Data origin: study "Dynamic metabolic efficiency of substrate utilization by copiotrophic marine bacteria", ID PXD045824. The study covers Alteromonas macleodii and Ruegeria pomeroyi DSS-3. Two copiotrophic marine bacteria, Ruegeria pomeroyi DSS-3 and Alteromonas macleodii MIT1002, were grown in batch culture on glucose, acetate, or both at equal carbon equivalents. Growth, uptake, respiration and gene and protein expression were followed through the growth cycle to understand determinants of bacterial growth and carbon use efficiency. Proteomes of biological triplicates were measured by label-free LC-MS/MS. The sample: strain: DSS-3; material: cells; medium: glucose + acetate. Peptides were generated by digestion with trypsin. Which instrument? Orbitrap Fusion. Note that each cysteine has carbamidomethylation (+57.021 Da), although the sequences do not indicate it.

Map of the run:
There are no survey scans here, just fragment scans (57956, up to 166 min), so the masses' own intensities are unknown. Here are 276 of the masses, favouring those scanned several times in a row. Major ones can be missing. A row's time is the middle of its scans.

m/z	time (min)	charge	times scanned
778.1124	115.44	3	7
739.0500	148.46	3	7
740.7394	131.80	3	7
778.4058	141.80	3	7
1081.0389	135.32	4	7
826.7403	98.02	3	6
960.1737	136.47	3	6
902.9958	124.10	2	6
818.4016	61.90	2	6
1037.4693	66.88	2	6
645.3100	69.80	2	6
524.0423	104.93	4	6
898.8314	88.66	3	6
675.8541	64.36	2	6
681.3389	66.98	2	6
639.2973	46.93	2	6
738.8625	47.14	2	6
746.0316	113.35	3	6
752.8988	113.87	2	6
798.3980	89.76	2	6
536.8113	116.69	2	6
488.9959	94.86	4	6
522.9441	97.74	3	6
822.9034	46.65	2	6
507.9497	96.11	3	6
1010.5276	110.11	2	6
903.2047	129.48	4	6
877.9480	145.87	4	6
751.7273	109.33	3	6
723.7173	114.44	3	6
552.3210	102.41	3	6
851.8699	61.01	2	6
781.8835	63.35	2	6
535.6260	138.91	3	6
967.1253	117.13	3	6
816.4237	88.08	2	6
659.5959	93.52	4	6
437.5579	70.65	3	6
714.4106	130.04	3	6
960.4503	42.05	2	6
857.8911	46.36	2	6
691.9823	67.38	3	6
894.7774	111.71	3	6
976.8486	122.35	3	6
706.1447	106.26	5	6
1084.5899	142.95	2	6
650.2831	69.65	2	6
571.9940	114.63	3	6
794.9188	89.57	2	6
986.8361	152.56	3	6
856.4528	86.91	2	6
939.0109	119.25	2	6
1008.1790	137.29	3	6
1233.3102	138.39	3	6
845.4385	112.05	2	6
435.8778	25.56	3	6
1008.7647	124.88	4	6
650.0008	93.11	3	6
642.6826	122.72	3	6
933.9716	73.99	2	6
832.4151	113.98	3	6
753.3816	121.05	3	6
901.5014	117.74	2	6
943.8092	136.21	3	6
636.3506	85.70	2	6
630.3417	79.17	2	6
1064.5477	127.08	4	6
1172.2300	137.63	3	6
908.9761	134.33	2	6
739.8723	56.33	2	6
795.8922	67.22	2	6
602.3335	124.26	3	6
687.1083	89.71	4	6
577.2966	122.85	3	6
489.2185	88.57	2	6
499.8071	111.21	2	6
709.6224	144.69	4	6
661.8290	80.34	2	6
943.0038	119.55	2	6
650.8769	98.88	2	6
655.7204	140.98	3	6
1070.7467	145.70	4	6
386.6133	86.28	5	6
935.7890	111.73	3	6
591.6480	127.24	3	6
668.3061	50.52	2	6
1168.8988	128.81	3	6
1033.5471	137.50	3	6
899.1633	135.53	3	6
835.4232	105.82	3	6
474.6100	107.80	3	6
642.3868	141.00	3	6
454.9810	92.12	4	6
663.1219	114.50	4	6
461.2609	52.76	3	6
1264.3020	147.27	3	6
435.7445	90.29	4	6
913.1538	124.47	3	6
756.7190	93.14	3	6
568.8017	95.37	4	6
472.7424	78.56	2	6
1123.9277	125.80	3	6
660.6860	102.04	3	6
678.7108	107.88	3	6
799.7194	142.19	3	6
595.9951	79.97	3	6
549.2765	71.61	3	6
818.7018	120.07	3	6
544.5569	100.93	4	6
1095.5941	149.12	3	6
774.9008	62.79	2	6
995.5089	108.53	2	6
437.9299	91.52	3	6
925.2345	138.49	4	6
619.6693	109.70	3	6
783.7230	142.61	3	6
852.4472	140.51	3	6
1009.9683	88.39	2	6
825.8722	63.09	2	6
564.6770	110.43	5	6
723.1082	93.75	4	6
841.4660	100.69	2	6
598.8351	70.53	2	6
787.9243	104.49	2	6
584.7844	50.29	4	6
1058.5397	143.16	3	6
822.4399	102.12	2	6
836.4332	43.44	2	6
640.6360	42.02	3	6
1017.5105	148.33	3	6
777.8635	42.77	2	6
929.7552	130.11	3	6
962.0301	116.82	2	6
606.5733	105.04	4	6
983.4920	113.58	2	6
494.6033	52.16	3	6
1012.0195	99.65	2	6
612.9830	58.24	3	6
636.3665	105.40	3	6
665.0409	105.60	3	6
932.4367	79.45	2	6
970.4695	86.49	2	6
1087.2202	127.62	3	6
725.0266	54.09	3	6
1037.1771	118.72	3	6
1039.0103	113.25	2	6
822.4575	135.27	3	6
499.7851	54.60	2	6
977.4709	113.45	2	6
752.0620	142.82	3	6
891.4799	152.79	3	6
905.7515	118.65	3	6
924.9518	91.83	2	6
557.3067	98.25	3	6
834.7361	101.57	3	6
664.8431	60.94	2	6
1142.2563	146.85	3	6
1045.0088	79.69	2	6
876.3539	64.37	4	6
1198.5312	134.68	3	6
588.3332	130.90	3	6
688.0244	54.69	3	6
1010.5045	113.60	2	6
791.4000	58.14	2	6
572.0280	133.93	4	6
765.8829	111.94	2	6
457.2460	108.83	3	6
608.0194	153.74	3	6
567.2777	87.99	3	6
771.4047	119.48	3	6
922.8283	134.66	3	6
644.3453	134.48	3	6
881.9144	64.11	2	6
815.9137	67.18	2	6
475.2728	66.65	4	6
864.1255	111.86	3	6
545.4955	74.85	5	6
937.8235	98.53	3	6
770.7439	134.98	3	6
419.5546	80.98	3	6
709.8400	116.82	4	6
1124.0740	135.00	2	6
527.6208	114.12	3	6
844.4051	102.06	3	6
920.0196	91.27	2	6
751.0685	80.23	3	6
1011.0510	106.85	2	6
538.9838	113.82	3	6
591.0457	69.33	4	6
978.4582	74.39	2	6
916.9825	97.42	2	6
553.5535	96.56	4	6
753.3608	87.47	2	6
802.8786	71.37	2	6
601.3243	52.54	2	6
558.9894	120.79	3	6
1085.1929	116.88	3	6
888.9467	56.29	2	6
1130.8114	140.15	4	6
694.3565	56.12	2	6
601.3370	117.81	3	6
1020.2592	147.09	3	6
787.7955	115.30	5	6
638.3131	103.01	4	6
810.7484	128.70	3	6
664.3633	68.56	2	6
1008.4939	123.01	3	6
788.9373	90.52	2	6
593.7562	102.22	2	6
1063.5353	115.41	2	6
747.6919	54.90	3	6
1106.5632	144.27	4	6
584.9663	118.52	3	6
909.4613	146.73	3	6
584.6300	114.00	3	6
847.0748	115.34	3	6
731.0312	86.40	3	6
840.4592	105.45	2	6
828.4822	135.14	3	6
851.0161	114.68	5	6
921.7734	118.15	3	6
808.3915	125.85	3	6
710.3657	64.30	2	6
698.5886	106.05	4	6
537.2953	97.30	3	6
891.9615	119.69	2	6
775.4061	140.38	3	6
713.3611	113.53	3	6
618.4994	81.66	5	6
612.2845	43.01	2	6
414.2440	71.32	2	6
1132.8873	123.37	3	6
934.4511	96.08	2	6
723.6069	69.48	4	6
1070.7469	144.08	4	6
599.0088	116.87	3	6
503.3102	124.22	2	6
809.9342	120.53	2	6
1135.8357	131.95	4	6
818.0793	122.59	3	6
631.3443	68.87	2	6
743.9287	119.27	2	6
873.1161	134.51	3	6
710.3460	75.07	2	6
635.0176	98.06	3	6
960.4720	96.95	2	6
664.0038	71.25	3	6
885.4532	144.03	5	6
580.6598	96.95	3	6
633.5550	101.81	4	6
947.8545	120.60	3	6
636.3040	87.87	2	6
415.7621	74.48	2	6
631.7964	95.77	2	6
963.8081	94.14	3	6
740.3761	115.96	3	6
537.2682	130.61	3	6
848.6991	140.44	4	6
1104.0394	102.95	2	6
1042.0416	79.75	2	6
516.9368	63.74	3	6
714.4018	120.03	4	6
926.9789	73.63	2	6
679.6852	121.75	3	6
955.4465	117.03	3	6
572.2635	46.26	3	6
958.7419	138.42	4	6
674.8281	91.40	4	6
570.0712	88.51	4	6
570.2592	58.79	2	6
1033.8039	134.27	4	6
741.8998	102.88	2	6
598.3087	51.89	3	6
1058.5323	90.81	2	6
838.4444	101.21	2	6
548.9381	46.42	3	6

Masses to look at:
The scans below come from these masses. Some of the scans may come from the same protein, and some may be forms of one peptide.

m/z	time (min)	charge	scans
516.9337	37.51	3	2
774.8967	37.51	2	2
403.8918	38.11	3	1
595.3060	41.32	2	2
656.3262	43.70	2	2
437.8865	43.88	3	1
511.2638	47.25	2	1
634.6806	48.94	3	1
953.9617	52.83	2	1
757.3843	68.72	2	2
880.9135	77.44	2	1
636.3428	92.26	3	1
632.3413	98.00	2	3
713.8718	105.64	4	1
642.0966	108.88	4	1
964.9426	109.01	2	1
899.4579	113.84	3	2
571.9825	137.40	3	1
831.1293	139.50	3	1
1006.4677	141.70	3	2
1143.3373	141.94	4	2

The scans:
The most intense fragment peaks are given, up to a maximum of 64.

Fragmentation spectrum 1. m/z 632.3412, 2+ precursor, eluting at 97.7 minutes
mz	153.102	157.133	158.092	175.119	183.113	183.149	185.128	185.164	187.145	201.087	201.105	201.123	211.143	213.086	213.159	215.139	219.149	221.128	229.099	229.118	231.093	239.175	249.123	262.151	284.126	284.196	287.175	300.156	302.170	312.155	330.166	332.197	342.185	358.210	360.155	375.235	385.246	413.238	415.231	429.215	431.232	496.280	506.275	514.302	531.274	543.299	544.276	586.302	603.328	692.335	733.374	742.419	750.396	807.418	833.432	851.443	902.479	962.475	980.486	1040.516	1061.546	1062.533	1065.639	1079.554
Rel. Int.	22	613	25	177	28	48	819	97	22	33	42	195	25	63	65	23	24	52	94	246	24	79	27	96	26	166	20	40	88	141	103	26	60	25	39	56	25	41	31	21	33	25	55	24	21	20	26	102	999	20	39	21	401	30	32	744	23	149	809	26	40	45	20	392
Annotation: 175.119 is y1 +R; 262.151 is y2 +S; 375.235 is y3 +I; 506.275 is y4 +M; 603.328 is y5 +P; 302.170 is y5^2; 750.396 is y6 +F; 851.443 is y7 +T; 980.486 is y8 +E; 1079.554 is y9 +V; 185.128 is b2 +AL; 284.196 is b3 +V; 413.238 is b4 +E; 158.092 is y1-NH3; 358.210 is y3-NH3; 586.302 is y5-NH3; 733.374 is y6-NH3; 833.432 is y7-H2O; 962.475 is y8-H2O; 1061.546 is y9-H2O; 1062.533 is y9-NH3; 531.274 is y9-H2O^2; 496.280 is b5-H2O; 157.133 is a2; 385.246 is a4; 183.113 is internal-IS-H2O; 185.164 is internal-LV-CO; 201.105 is internal-PM-CO; 201.123 is internal-IS; 213.159 is internal-LV; 221.128 is internal-TF-CO; 229.099 is internal-PM; 229.118 is internal-VE; 249.123 is internal-TF; 312.155 is internal-VET-H2O; 330.166 is internal-VET; 342.185 is internal-PMI; 429.215 is internal-PMIS
Match: ALVETFPMISR 99%

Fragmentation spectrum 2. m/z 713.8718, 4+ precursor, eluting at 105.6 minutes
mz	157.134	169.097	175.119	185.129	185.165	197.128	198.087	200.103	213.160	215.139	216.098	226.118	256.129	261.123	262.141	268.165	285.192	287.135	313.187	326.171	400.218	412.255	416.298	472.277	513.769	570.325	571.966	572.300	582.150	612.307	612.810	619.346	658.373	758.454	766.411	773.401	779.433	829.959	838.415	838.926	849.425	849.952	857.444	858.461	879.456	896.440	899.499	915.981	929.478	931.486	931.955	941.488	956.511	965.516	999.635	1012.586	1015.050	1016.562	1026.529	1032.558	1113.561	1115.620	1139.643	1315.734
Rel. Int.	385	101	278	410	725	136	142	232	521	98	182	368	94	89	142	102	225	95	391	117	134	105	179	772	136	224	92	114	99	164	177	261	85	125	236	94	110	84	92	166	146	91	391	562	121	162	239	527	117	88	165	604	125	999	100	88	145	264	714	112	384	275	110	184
Annotation: 175.119 is y1 +R; 1139.643 is y10; 570.325 is y10^2; 773.401 is y14^2; 857.444 is y16^2 +PA; 571.966 is y16^3; 941.488 is y18^2 +PA; 185.129 is b2 +AL; 157.134 is a2; 572.300 is y16^3 13C
Match: ALEDVFAPQPAPAGYADHFGPGLSLRR 60% / anything else 40%
Apparently also in the isolation window: IVVDGTELSNDLKNIDKIR, 3+, precursor 714.73. Ions: 213.160 is b2; 416.298 is y3; 758.454 is y6; 999.635 is y8; 1315.734 is y11

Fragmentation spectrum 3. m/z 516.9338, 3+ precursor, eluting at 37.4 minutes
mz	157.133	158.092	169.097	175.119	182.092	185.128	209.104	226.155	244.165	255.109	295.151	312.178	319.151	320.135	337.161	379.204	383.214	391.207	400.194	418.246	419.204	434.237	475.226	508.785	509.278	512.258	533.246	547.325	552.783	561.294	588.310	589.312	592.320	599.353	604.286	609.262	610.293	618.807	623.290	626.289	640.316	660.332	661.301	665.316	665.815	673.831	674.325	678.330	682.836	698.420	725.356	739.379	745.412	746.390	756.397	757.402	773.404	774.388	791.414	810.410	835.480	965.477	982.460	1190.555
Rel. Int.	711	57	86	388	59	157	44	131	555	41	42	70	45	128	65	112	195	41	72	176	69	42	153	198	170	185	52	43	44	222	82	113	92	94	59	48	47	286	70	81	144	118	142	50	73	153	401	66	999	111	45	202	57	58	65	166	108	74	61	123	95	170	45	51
Annotation: 175.119 is y1 +R; 312.178 is y2 +H; 383.214 is y3 +A; 512.258 is y4 +E; 640.316 is y5 +Q; 739.379 is y6 +V; 965.477 is y8 +PE; 561.294 is y9^2 +R; 618.807 is y10^2 +D; 682.836 is y11^2 +Q; 185.128 is b2 +AL; 810.410 is b7; 158.092 is y1-NH3; 295.151 is y2-NH3; 623.290 is y5-NH3; 552.783 is y9-NH3^2; 610.293 is y10-NH3^2; 673.831 is y11-H2O^2; 674.325 is y11-NH3^2; 157.133 is a2; 209.104 is internal-AH; 400.194 is internal-QDR
Match: ALQDRPEVQEAHR 99%
Apparently also in the isolation window: QAHVNAGLPK, 2+, precursor 517.79. Ions: 244.165 is y2; 337.161 is b3; 599.353 is y6; 678.330 is b7; 698.420 is y7; 791.414 is b8; 835.480 is y8

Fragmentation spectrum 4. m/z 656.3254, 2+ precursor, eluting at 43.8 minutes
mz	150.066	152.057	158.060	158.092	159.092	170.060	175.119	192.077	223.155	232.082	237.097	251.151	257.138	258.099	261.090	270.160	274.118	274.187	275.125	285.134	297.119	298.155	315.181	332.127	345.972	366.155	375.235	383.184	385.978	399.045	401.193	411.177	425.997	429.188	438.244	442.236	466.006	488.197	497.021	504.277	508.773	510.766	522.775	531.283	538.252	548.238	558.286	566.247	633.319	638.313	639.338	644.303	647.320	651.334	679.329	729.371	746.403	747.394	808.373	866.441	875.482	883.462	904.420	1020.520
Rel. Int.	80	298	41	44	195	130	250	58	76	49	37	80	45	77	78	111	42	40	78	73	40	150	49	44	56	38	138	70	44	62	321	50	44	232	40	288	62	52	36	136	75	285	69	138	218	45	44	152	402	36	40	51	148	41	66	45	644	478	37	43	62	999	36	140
Annotation: 175.119 is y1 +R; 274.187 is y2 +V; 375.235 is y3 +T; 504.277 is y4 +E; 633.319 is y5 +E; 746.403 is y6 +I; 883.462 is y7 +H; 442.236 is y7^2; 1020.520 is y8 +H; 510.766 is y8^2; 429.188 is b4; 566.247 is b5 +H; 679.329 is b6 +I; 808.373 is b7 +E; 158.092 is y1-NH3; 729.371 is y6-NH3; 866.441 is y7-NH3; 274.118 is b3-H2O; 411.177 is b4-H2O; 548.238 is b5-H2O; 401.193 is a4; 538.252 is a5; 651.334 is a6; 647.320 is precursor-H2O^2; 223.155 is internal-HI-CO; 251.151 is internal-HI; 257.138 is internal-FH-CO; 275.125 is internal-HH; 285.134 is internal-FH
Match: GSFHHIEETVR 99%

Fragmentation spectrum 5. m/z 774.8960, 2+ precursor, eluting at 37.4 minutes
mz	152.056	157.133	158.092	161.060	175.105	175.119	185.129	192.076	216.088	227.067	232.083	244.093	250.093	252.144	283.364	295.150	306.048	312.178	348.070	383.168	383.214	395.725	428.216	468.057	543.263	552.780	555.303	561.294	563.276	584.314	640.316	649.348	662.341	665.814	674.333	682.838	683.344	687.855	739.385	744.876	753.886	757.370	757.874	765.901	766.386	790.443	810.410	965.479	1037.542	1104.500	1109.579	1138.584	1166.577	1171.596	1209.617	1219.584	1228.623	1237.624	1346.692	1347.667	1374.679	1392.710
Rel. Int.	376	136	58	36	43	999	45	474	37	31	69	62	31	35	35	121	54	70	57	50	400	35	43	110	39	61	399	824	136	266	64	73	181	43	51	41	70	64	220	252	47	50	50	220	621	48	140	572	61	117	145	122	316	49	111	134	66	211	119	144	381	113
Same neutral mass as scan 3, at another charge and at about the same time. The peaks in common include that scan's y1, y2, y3, y5, y6, y8, y9^2 and y11^2.
Annotation: 175.119 is y1 +R; 312.178 is y2 +H; 383.214 is y3 +A; 640.316 is y5 +QE; 739.385 is y6 +V; 965.479 is y8 +PE; 561.294 is y9^2 +R; 682.838 is y11^2 +QD; 185.129 is b2 +AL; 428.216 is b4 +QD; 584.314 is b5 +R; 810.410 is b7 +PE; 1037.542 is b9 +VQ; 1166.577 is b10 +E; 1237.624 is b11 +A; 1374.679 is b12 +H; 158.092 is y1-NH3; 295.150 is y2-NH3; 552.780 is y9-NH3^2; 157.133 is a2; 1138.584 is a10; 1209.617 is a11; 765.901 is precursor-H2O^2; 766.386 is precursor-NH3^2; 244.093 is internal-QD
Match: ALQDRPEVQEAHR 99%

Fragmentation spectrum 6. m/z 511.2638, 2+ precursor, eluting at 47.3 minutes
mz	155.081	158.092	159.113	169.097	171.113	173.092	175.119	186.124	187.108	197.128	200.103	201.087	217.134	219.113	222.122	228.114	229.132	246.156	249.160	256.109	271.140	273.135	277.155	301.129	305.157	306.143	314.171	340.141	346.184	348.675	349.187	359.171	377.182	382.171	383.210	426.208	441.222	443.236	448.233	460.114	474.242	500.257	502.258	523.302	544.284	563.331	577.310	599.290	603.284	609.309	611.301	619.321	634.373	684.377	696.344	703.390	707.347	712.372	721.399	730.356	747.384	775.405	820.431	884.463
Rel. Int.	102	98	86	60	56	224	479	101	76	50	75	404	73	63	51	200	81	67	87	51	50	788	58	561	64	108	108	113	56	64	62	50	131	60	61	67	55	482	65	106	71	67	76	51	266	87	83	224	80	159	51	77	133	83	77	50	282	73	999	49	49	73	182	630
Annotation: 175.119 is y1 +R; 246.156 is y2 +A; 563.331 is y5 +FAV; 634.373 is y6 +A; 721.399 is y7 +S; 884.463 is y8 +Y; 301.129 is b2 +HY; 158.092 is y1-NH3; 229.132 is y2-NH3; 703.390 is y7-H2O; 273.135 is a2; 502.258 is precursor-H2O^2; 171.113 is internal-AV; 219.113 is internal-AF; 306.143 is internal-SAF; 377.182 is internal-SAFA
Match: HYSAFAVAR 99%

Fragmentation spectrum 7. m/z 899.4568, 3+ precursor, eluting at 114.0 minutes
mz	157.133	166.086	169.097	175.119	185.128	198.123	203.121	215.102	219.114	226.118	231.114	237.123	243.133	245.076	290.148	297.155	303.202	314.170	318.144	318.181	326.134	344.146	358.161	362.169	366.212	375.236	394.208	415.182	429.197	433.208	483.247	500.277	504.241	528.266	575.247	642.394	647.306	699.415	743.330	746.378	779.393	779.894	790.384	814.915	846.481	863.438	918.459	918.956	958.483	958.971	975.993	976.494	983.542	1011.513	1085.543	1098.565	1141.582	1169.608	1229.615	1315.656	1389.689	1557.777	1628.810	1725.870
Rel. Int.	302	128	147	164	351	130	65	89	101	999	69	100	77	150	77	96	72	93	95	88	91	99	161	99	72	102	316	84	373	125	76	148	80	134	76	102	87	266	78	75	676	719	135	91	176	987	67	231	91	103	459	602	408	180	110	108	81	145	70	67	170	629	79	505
Annotation: 175.119 is y1 +R; 375.236 is y3 +SL; 642.394 is y6 +PGL; 699.415 is y7 +G; 846.481 is y8 +F; 983.542 is y9 +H; 1098.565 is y10 +D; 1169.608 is y11 +A; 1389.689 is y13 +GY; 1557.777 is y15 +PA; 779.393 is y15^2; 1628.810 is y16 +A; 814.915 is y16^2; 1725.870 is y17 +P; 863.438 is y17^2; 975.993 is y19^2 +PQ; 1011.513 is y20^2 +A; 185.128 is b2 +AL; 314.170 is b3 +E; 429.197 is b4 +D; 528.266 is b5 +V; 746.378 is b7 +FA; 918.459 is y18-H2O^2; 918.956 is y18-NH3^2; 157.133 is a2; 169.097 is internal-AP; 198.123 is internal-PQ-CO; 215.102 is internal-DV; 219.114 is internal-FA; 226.118 is internal-PQ; 243.133 is internal-LE; 245.076 is internal-ED; 297.155 is internal-APQ; 318.181 is internal-VFA; 326.134 is internal-EDV-H2O; 344.146 is internal-EDV; 358.161 is internal-LED; 362.169 is internal-DVF; 394.208 is internal-APQP; 433.208 is internal-DVFA; 575.247 is internal-PAGYAD; 779.894 is y15^2 13C; 976.494 is y19^2 13C
Match: ALEDVFAPQPAPAGYADHFGPGLSLR 99%

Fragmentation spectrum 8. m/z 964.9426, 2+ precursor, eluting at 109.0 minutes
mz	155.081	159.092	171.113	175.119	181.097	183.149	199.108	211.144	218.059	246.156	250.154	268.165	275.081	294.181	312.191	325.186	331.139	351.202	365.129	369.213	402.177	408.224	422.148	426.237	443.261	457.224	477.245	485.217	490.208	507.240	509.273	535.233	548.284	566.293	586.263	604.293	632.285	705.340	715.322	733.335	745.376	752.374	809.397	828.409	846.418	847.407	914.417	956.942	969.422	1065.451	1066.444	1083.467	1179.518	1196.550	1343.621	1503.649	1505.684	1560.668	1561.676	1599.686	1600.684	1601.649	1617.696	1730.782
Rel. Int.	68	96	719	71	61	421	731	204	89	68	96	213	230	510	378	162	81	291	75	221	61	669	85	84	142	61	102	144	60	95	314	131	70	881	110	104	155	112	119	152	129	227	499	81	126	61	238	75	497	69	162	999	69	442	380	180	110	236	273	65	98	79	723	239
Annotation: 294.181 is y2 +FK; 351.202 is y3 +G; 408.224 is y4 +G; 509.273 is y5 +T; 566.293 is y6 +G; 752.374 is y7 +W; 809.397 is y8 +G; 969.422 is y9 +C; 485.217 is y9^2; 1083.467 is y10 +N; 1196.550 is y11 +I; 1343.621 is y12 +F; 1503.649 is y13 +C; 1560.668 is y14 +G; 1617.696 is y15 +G; 1730.782 is y16 +L; 914.417 is y17^2 +P; 199.108 is b2 +TP; 312.191 is b3 +L; 369.213 is b4 +G; 426.237 is b5 +G; 586.263 is b6 +C; 733.335 is b7 +F; 846.418 is b8 +I; 548.284 is y6-H2O; 1065.451 is y10-H2O; 1066.444 is y10-NH3; 1179.518 is y11-NH3; 1599.686 is y15-H2O; 181.097 is b2-H2O; 715.322 is b7-H2O; 828.409 is b8-H2O; 171.113 is a2; 705.340 is a7; 183.149 is internal-PL-CO; 211.144 is internal-PL; 218.059 is internal-GC; 268.165 is internal-PLG; 275.081 is internal-NC; 325.186 is internal-PLGG; 365.129 is internal-GCF; 402.177 is internal-GWGT; 422.148 is internal-GGCF; 535.233 is internal-CFIN; 632.285 is internal-PLGGCF; 159.092 is imm W; 1561.676 is y14 13C; 1600.684 is y15-H2O 13C
Match: TPLGGCFINCGWGTGGFK 99%

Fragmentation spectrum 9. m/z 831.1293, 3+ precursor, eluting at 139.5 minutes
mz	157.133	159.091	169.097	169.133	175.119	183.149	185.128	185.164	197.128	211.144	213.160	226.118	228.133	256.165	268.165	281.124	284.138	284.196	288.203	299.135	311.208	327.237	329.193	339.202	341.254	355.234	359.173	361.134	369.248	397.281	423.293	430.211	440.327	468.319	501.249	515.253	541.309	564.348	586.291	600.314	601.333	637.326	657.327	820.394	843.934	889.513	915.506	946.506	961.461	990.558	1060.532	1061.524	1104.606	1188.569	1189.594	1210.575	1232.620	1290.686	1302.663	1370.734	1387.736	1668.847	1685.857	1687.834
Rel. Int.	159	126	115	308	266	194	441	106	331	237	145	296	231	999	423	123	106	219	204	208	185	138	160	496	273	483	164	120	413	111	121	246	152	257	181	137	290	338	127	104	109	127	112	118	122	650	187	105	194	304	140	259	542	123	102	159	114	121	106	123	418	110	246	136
Annotation: 175.119 is y1 +R; 564.348 is y4 +LLY; 889.513 is y7 +PLD; 990.558 is y8 +T; 1104.606 is y9 +N; 1290.686 is y10 +W; 1387.736 is y11 +P; 1685.857 is y14 +PSN; 185.128 is b2 +LA; 256.165 is b3 +A; 369.248 is b4 +L; 468.319 is b5 +V; 637.326 is y10-NH3^2; 1668.847 is y14-NH3; 1370.734 is b14-NH3; 157.133 is a2; 341.254 is a4; 268.165 is internal-PVA; 281.124 is internal-PSN-H2O; 284.196 is internal-ALV; 299.135 is internal-PSN; 339.202 is internal-PVAA; 355.234 is internal-AALV; 159.091 is imm W
Match: LAALVPVAAPSNPWNTPLDLLYR 99%

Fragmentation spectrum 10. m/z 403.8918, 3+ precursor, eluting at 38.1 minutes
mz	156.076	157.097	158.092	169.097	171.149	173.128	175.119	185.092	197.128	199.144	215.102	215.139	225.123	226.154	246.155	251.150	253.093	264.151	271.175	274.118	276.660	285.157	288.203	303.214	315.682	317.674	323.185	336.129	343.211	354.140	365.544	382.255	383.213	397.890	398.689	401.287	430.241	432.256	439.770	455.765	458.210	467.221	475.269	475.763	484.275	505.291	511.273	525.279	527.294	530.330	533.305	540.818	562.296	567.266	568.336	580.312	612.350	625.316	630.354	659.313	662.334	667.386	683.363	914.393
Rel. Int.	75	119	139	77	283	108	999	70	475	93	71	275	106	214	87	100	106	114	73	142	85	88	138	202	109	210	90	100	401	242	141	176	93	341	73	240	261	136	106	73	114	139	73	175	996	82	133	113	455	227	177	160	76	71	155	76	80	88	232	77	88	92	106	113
Annotation: 175.119 is y1 +R; 288.203 is y2 +I; 401.287 is y3 +I; 530.330 is y4 +E; 667.386 is y5 +H; 455.765 is y7^2 +SR; 484.275 is y8^2 +G; 323.185 is y8^3; 540.818 is y9^2 +L; 158.092 is y1-NH3; 271.175 is y2-NH3; 475.269 is y8-H2O^2; 475.763 is y8-NH3^2; 225.123 is b2-H2O; 525.279 is b5-H2O; 662.334 is b6-H2O; 215.139 is a2; 397.890 is precursor-H2O^3
Match: ELGSRHEIIR 45% / ELGSRHELIR 45%
Mass alone cannot separate the I and L versions.

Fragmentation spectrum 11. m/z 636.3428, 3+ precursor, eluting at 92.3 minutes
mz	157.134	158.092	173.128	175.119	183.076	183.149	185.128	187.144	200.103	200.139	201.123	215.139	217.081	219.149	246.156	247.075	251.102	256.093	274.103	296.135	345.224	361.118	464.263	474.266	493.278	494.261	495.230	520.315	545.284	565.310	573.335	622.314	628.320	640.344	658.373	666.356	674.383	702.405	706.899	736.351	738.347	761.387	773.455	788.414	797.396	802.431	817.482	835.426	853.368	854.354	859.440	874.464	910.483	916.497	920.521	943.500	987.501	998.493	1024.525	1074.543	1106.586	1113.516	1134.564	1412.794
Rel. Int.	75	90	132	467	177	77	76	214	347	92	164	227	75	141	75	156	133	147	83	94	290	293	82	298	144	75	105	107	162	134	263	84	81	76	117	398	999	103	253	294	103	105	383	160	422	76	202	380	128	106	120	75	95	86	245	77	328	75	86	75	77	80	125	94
Annotation: 175.119 is y1 +R; 345.224 is y3 +GL; 474.266 is y4 +E; 573.335 is y5 +V; 674.383 is y6 +T; 773.455 is y7 +V; 920.521 is y8 +F; 658.373 is y12^2; 1412.794 is y13 +P; 706.899 is y13^2; 200.103 is b2 +AQ; 495.230 is b5 +ASH; 859.440 is b9; 987.501 is b10 +Q; 1134.564 is b11 +F; 158.092 is y1-NH3; 183.076 is b2-NH3; 173.128 is internal-VT-CO; 201.123 is internal-VT; 296.135 is internal-ASH; 493.278 is internal-PPLGQ; 640.344 is internal-PPLGQF
Match: AQASHPPLGQFVTVEGLR 99%

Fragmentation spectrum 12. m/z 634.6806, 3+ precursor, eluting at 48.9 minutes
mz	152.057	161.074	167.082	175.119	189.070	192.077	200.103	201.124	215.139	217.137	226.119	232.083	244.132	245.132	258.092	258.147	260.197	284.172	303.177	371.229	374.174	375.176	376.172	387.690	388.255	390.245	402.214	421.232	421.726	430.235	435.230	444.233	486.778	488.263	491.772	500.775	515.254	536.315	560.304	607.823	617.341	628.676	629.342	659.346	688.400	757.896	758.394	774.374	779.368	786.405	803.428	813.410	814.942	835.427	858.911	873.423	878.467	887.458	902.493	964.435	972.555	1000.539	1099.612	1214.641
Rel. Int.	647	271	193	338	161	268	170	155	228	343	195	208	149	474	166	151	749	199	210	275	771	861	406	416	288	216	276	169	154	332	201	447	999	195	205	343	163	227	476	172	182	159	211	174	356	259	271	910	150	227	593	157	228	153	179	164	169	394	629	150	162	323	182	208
Annotation: none made
Match: unknown

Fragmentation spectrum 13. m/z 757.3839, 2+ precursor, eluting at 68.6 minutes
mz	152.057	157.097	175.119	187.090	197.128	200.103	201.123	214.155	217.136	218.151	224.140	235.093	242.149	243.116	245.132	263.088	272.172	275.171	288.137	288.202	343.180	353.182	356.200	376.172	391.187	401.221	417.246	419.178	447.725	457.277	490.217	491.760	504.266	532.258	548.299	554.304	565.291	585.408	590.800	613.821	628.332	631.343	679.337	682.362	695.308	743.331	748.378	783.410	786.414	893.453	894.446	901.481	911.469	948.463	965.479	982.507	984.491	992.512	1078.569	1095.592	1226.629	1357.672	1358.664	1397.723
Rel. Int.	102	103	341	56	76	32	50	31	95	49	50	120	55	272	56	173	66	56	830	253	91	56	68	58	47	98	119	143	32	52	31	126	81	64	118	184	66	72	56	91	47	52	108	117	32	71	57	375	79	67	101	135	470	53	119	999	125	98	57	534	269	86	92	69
Annotation: 175.119 is y1 +R; 288.202 is y2 +I; 417.246 is y3 +E; 554.304 is y4 +H; 682.362 is y5 +Q; 783.410 is y6 +T; 911.469 is y7 +Q; 982.507 is y8 +A; 491.760 is y8^2; 1095.592 is y9 +L; 548.299 is y9^2; 1226.629 is y10 +M; 613.821 is y10^2; 1357.672 is y11 +M; 679.337 is y11^2; 157.097 is b2 +GV; 288.137 is b3 +M; 419.178 is b4 +M; 532.258 is b5 +L; 893.453 is y7-H2O; 894.446 is y7-NH3; 447.725 is y7-NH3^2; 965.479 is y8-NH3; 1078.569 is y9-NH3; 504.266 is a5; 748.378 is precursor-H2O^2; 200.103 is internal-AQ; 217.136 is internal-ML-CO; 235.093 is internal-MM-CO; 245.132 is internal-ML; 263.088 is internal-MM; 376.172 is internal-MML; 1358.664 is y11 13C
Match: GVMMLAQTQHEIR 99%

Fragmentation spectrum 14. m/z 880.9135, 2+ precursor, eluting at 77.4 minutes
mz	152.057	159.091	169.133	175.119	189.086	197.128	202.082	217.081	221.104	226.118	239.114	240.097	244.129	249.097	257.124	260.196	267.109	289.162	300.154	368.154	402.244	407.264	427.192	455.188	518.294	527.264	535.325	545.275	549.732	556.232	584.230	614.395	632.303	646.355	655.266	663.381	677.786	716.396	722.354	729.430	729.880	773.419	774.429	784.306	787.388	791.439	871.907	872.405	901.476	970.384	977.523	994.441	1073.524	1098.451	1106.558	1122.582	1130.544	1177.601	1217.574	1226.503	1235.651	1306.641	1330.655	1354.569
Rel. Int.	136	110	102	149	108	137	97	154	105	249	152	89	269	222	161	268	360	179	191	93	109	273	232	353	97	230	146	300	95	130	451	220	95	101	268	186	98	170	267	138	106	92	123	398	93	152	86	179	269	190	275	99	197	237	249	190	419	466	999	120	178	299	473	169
Annotation: 260.196 is y2 +LK; 407.264 is y3 +F; 535.325 is y4 +Q; 663.381 is y5 +Q; 791.439 is y6 +Q; 977.523 is y7 +W; 1106.558 is y8 +E; 1177.601 is y9 +A; 1306.641 is y10 +E; 722.354 is y11^2 +H; 189.086 is b2 +TS; 455.188 is b4 +EH; 584.230 is b5 +E; 655.266 is b6 +A; 784.306 is b7 +E; 970.384 is b8 +W; 1098.451 is b9 +Q; 549.732 is b9^2; 1226.503 is b10 +Q; 1354.569 is b11 +Q; 677.786 is b11^2; 518.294 is y4-NH3; 646.355 is y5-NH3; 545.275 is y8-NH3^2; 427.192 is a4; 556.232 is a5; 871.907 is precursor-H2O^2; 872.405 is precursor-NH3^2; 217.081 is internal-SE; 239.114 is internal-EH-CO; 249.097 is internal-EH-H2O; 257.124 is internal-QQ; 267.109 is internal-EH; 159.091 is imm W
Match: TSEHEAEWQQQFLK 99%
Apparently also in the isolation window: GMDKLSGGDGDDVLLGGR, 2+, precursor 881.42. Ions: 175.119 is y1; 289.162 is y3; 402.244 is y4; 614.395 is y6; 632.303 is b6; 901.476 is y9; 1073.524 is y11; 1130.544 is y12; 1217.574 is y13; 1330.655 is y14

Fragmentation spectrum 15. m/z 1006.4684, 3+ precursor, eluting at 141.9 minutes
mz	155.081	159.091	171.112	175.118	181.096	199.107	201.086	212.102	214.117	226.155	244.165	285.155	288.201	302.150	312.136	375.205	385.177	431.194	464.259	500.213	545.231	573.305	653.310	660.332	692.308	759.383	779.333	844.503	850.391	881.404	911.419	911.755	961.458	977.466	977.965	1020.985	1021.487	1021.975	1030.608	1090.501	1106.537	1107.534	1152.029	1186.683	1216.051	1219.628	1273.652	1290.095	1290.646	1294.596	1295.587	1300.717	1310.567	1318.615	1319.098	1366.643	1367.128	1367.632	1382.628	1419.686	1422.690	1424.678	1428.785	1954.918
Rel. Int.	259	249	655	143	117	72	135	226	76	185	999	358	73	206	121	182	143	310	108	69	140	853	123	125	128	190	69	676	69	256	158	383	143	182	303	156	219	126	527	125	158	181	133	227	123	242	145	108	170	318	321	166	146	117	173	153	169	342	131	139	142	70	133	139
Annotation: none made
Match: no confident match
Several fragments fit a peptide of similar m/z: AVNPGFENFSPSEAFKGFEAMWPTMPK, 3+, precursor 1006.13. Ions: 171.112 is b2; 244.165 is y2; 285.155 is b3; 375.205 is y3; 573.305 is y5; 759.383 is y6; 961.458 is y8; 1090.501 is y9; 1294.596 is y11; 1422.690 is y12

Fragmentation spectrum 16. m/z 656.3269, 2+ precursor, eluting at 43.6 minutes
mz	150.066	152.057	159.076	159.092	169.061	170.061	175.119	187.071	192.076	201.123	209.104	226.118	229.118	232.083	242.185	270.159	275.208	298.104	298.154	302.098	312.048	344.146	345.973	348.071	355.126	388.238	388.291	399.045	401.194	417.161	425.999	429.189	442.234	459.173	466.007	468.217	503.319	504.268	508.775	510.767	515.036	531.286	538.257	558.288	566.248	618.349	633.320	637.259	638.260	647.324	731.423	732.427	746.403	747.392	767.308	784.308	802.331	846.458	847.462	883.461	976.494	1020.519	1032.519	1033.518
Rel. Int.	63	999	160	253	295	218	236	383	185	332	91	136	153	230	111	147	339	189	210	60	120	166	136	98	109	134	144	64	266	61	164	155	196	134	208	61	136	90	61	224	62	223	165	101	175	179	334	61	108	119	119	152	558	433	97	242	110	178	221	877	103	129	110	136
Same precursor as scan 4 and at about the same time. The peaks in common include scan 4's b5, y1, y5, y6, y7, y7^2, y8 and y8^2.
Annotation: 175.119 is y1 +R; 633.320 is y5; 746.403 is y6 +I; 883.461 is y7 +H; 442.234 is y7^2; 1020.519 is y8 +H; 510.767 is y8^2; 429.189 is b4; 566.248 is b5 +H; 401.194 is a4; 647.324 is precursor-H2O^2
Match: GSFHHIEETVR 99%

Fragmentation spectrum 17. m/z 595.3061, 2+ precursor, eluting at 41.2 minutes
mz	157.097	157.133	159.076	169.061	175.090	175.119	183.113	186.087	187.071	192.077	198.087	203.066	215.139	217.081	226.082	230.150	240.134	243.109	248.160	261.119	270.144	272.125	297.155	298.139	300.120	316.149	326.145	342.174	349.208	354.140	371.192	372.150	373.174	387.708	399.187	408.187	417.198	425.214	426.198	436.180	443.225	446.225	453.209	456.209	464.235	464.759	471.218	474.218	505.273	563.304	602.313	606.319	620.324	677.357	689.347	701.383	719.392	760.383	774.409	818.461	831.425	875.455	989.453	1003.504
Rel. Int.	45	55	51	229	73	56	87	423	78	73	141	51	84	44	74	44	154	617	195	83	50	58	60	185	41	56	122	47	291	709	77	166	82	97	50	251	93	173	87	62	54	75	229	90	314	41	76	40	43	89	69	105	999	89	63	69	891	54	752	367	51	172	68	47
Annotation: 248.160 is y2 +TK; 349.208 is y3 +T; 464.235 is y4 +D; 563.304 is y5 +V; 620.324 is y6 +G; 719.392 is y7 +V; 818.461 is y8 +V; 187.071 is b2 +EG; 372.150 is b4 +GQ; 471.218 is b5 +V; 230.150 is y2-H2O; 446.225 is y4-H2O; 602.313 is y6-H2O; 701.383 is y7-H2O; 464.759 is y9-H2O^2; 169.061 is b2-H2O; 226.082 is b3-H2O; 354.140 is b4-H2O; 453.209 is b5-H2O; 159.076 is a2; 443.225 is a5; 157.097 is internal-VG; 186.087 is internal-GQ; 217.081 is internal-DT; 243.109 is internal-GGQ; 272.125 is internal-GVD; 342.174 is internal-GGQV; 371.192 is internal-VGVD; 373.174 is internal-GVDT
Match: EGGQVVGVDTTK 99%
Apparently also in the isolation window: DSITPATTGATR, 2+, precursor 595.80. Ions: 175.119 is y1; 203.066 is b2; 316.149 is b3; 417.198 is b4; 505.273 is y5; 606.319 is y6; 677.357 is y7; 774.409 is y8; 875.455 is y9

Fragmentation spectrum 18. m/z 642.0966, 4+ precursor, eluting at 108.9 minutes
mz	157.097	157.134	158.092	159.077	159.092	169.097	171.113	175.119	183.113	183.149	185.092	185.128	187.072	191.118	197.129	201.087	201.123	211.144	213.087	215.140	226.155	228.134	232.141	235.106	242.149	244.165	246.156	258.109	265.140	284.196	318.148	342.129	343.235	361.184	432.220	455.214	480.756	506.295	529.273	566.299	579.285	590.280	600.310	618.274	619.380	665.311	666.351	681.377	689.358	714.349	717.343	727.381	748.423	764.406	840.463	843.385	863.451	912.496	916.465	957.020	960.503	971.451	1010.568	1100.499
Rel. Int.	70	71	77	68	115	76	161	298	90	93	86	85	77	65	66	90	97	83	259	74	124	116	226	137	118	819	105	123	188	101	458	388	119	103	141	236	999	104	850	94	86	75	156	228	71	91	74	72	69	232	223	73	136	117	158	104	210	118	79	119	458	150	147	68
Annotation: none made
Match: unknown
Several fragments fit a peptide of similar m/z: LGIPLKEQMILAGVEGAENAPAEGR, 4+, precursor 641.59. Ions: 171.113 is b2; 175.119 is y1; 232.141 is y2; 284.196 is b3; 361.184 is y3; 432.220 is y4; 529.273 is y5; 600.310 is y6; 714.349 is y7; 971.451 is y10; 1010.568 is b9; 1100.499 is y11

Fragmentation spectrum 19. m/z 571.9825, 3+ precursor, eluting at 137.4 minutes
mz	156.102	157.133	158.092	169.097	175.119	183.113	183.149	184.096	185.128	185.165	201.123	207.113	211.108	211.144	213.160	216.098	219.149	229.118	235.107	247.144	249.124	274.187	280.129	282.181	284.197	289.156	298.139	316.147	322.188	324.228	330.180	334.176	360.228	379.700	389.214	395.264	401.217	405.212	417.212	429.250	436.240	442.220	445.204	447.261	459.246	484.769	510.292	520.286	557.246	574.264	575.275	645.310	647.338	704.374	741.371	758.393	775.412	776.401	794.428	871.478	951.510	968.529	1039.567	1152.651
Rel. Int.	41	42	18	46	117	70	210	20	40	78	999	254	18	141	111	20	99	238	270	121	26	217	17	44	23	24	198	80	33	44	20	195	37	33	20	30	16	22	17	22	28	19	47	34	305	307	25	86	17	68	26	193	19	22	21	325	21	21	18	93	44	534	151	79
Annotation: 175.119 is y1 +R; 322.188 is y2 +F; 459.246 is y3 +H; 645.310 is y5 +AD; 758.393 is y6 +L; 379.700 is y6^2; 871.478 is y7 +I; 436.240 is y7^2; 968.529 is y8 +P; 484.769 is y8^2; 1039.567 is y9 +A; 520.286 is y9^2; 1152.651 is y10 +L; 229.118 is b2 +DL; 316.147 is b3 +S; 158.092 is y1-NH3; 442.220 is y3-NH3; 557.246 is y4-NH3; 741.371 is y6-NH3; 951.510 is y8-NH3; 211.108 is b2-H2O; 298.139 is b3-H2O; 445.204 is b4-H2O; 201.123 is a2; 157.133 is internal-LA-CO; 169.097 is internal-AP; 183.149 is internal-PI-CO; 185.128 is internal-LA; 185.165 is internal-VL-CO; 207.113 is internal-SF-CO; 211.144 is internal-PI; 213.160 is internal-VL; 219.149 is internal-FV-CO; 235.107 is internal-SF; 247.144 is internal-FV; 282.181 is internal-LAP; 284.197 is internal-VLA; 324.228 is internal-PIL; 334.176 is internal-SFV; 360.228 is internal-FVL; 395.264 is internal-LAPI; 447.261 is internal-LSFV; 510.292 is internal-PILAD
Match: DLSFVLAPILADHFR 99%

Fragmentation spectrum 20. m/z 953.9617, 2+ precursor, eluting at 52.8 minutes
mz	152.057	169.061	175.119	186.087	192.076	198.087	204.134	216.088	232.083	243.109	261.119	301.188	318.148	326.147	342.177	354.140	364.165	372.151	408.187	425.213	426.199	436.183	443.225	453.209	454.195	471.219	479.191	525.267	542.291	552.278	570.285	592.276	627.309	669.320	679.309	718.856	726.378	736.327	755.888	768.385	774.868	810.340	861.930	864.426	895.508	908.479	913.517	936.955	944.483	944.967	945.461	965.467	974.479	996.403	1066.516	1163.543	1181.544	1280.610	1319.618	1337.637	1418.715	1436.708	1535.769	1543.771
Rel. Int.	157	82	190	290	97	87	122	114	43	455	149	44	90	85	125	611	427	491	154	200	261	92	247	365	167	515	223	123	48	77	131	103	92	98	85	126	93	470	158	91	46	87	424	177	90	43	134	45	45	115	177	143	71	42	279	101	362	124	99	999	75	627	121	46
Relative to scan 17, the neutral mass is about 717.31 Da heavier. Shared peaks include scan 17's b4 and b5. Moved by the same mass: scan 17's y2 to 965.467 (y9 here), y3 to 1066.516 (y10 here), y4 to 1181.544 (y11 here), y5 to 1280.610 (y12 here), y6 to 1337.637 (y13 here).
Annotation: 204.134 is y2 +GK; 364.165 is y3 +C; 479.191 is y4 +D; 592.276 is y5 +I; 679.309 is y6 +S; 736.327 is y7 +G; 864.426 is y8 +K; 965.467 is y9 +T; 1066.516 is y10 +T; 1181.544 is y11 +D; 1280.610 is y12 +V; 1337.637 is y13 +G; 669.320 is y13^2; 1436.708 is y14 +V; 718.856 is y14^2; 1535.769 is y15 +V; 768.385 is y15^2; 372.151 is b4; 471.219 is b5 +V; 570.285 is b6 +V; 627.309 is b7 +G; 726.378 is b8 +V; 1543.771 is b16; 1163.543 is y11-H2O; 1319.618 is y13-H2O; 169.061 is b2-H2O; 354.140 is b4-H2O; 453.209 is b5-H2O; 454.195 is b5-NH3; 552.278 is b6-H2O; 443.225 is a5; 542.291 is a6; 944.967 is precursor-H2O^2; 186.087 is internal-GQ; 243.109 is internal-GGQ; 342.177 is internal-GGQV; 945.461 is precursor-H2O^2 13C
Match: EGGQVVGVDTTKGSIDCGK 99%

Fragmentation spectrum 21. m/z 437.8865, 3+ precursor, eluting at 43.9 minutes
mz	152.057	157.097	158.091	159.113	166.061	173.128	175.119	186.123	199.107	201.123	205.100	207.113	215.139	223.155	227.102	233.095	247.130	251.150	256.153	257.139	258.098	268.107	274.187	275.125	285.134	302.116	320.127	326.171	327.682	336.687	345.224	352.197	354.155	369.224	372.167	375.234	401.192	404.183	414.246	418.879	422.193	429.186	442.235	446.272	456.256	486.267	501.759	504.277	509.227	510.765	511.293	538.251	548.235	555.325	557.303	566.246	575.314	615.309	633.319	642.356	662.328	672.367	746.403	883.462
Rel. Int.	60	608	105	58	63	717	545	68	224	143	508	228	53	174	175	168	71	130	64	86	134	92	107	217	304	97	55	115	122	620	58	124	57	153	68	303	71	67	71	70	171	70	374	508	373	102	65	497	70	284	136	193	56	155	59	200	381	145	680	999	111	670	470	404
The same neutral mass as scan 4, at another charge and at about the same time. Recurring here: that scan's y2, y3, y4, y5, y6, y7, y7^2 and y8^2.
Annotation: 175.119 is y1 +R; 274.187 is y2 +V; 375.234 is y3 +T; 504.277 is y4 +E; 633.319 is y5 +E; 746.403 is y6 +I; 883.462 is y7 +H; 442.235 is y7^2; 510.765 is y8^2 +H; 418.879 is y10^3 +SF; 429.186 is b4; 566.246 is b5 +H; 158.091 is y1-NH3; 486.267 is y4-H2O; 615.309 is y5-H2O; 501.759 is y8-H2O^2; 548.235 is b5-H2O; 401.192 is a4; 538.251 is a5; 354.155 is internal-SFH-H2O; 372.167 is internal-SFH; 422.193 is internal-FHH; 509.227 is internal-SFHH
Match: GSFHHIEETVR 99%
Apparently also in the isolation window: SLPETVAR, 2+, precursor 436.74. Ions: 201.123 is b2; 345.224 is y3; 446.272 is y4; 575.314 is y5; 672.367 is y6

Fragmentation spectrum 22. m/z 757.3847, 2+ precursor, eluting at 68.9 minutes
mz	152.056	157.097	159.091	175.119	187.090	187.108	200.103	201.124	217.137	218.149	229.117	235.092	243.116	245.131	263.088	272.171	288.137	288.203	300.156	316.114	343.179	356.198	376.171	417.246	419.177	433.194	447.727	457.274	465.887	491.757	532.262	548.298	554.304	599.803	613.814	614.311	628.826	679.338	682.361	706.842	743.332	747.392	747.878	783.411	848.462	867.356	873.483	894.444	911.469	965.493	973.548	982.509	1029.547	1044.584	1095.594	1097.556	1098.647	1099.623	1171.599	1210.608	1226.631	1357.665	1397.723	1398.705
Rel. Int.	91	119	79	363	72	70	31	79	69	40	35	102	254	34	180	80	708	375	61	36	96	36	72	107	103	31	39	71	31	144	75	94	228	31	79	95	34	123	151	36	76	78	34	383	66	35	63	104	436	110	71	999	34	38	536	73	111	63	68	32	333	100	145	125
The same precursor as scan 13 and at about the same time. Recurring here: scan 13's y8, y8^2, y9, y9^2, y10, y10^2, y11 and y11^2.
Annotation: 175.119 is y1 +R; 288.203 is y2 +I; 417.246 is y3 +E; 554.304 is y4 +H; 682.361 is y5 +Q; 783.411 is y6 +T; 911.469 is y7 +Q; 982.509 is y8 +A; 491.757 is y8^2; 1095.594 is y9 +L; 548.298 is y9^2; 1226.631 is y10 +M; 613.814 is y10^2; 1357.665 is y11 +M; 679.338 is y11^2; 157.097 is b2 +GV; 288.137 is b3 +M; 419.177 is b4 +M; 532.262 is b5 +L; 894.444 is y7-NH3; 447.727 is y7-NH3^2; 200.103 is internal-AQ; 217.137 is internal-ML-CO; 235.092 is internal-MM-CO; 245.131 is internal-ML; 263.088 is internal-MM; 376.171 is internal-MML; 614.311 is y10^2 13C
Match: GVMMLAQTQHEIR 99%

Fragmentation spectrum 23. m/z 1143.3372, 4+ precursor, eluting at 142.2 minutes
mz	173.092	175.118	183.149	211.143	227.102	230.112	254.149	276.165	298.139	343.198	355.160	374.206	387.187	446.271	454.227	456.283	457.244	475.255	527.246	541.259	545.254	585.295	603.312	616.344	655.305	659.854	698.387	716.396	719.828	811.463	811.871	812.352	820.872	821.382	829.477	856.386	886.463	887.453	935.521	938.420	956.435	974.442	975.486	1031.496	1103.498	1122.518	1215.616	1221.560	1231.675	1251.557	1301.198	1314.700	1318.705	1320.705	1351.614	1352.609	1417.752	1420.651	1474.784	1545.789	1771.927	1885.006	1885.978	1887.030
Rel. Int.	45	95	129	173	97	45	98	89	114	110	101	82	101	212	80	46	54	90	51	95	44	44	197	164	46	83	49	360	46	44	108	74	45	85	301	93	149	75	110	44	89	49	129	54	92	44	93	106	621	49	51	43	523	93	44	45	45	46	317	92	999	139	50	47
Annotation: none made
Match: unknown

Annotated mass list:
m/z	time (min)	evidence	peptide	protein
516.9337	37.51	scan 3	ALQDRPEVQEAHR	Transcriptional regulator, AsnC family (Q5LQ65)
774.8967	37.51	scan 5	ALQDRPEVQEAHR	Transcriptional regulator, AsnC family (Q5LQ65)
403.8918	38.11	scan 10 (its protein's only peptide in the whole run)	ELGSRHEIIR (I or L uncertain)	Short chain dehydrogenase (Q5LMI9) (rests on one peptide)
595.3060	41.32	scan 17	EGGQVVGVDTTK	Sarcosine oxidase subunit beta (Q5LQY4)
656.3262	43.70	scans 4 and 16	GSFHHIEETVR	Sarcosine oxidase subunit beta (Q5LQY4)
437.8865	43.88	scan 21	GSFHHIEETVR	Sarcosine oxidase subunit beta (Q5LQY4)
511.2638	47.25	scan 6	HYSAFAVAR	Sarcosine oxidase subunit beta (Q5LQY4)
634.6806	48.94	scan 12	not assigned	-
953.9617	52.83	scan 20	EGGQVVGVDTTKGSIDCGK	Sarcosine oxidase subunit beta (Q5LQY4)
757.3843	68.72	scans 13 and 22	GVMMLAQTQHEIR	Sarcosine oxidase subunit beta (Q5LQY4)
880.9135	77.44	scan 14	TSEHEAEWQQQFLK	Transcriptional regulator, AsnC family (Q5LQ65)
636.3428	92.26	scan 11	AQASHPPLGQFVTVEGLR	Esterase, putative (Q5LSN7)
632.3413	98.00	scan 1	ALVETFPMISR	Sarcosine oxidase subunit beta (Q5LQY4)
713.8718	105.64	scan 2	ALEDVFAPQPAPAGYADHFGPGLSLRR (uncertain)	Esterase, putative (Q5LSN7), if the peptide is right
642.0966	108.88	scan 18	not assigned	-
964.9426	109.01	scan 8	TPLGGCFINCGWGTGGFK	Sarcosine oxidase subunit beta (Q5LQY4)
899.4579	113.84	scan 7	ALEDVFAPQPAPAGYADHFGPGLSLR	Esterase, putative (Q5LSN7)
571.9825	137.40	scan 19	DLSFVLAPILADHFR	Esterase, putative (Q5LSN7)
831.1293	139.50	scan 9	LAALVPVAAPSNPWNTPLDLLYR	Esterase, putative (Q5LSN7)
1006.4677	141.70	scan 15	not assigned	-
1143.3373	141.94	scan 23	not assigned	-

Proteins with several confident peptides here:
- Scans 1, 4, 6, 8, 13, 16, 17, 20, 21 and 22: 7 peptides of Sarcosine oxidase subunit beta (SPO2348, Q5LQY4). These scans cover residues 3-11, 117-129, 213-231, 307-328 and 352-369 of its 414 residues.
- Scans 3, 5 and 14: 2 peptides of Transcriptional regulator, AsnC family (SPO2631, Q5LQ65). These scans cover residues 75-101 of its 153 residues.
- Scans 7, 9, 11 and 19: 4 peptides of Esterase, putative (SPO1728, Q5LSN7). These scans cover residues 29-46, 70-84, 148-170 and 197-222 of its 315 residues. Scan 2 may belong here too.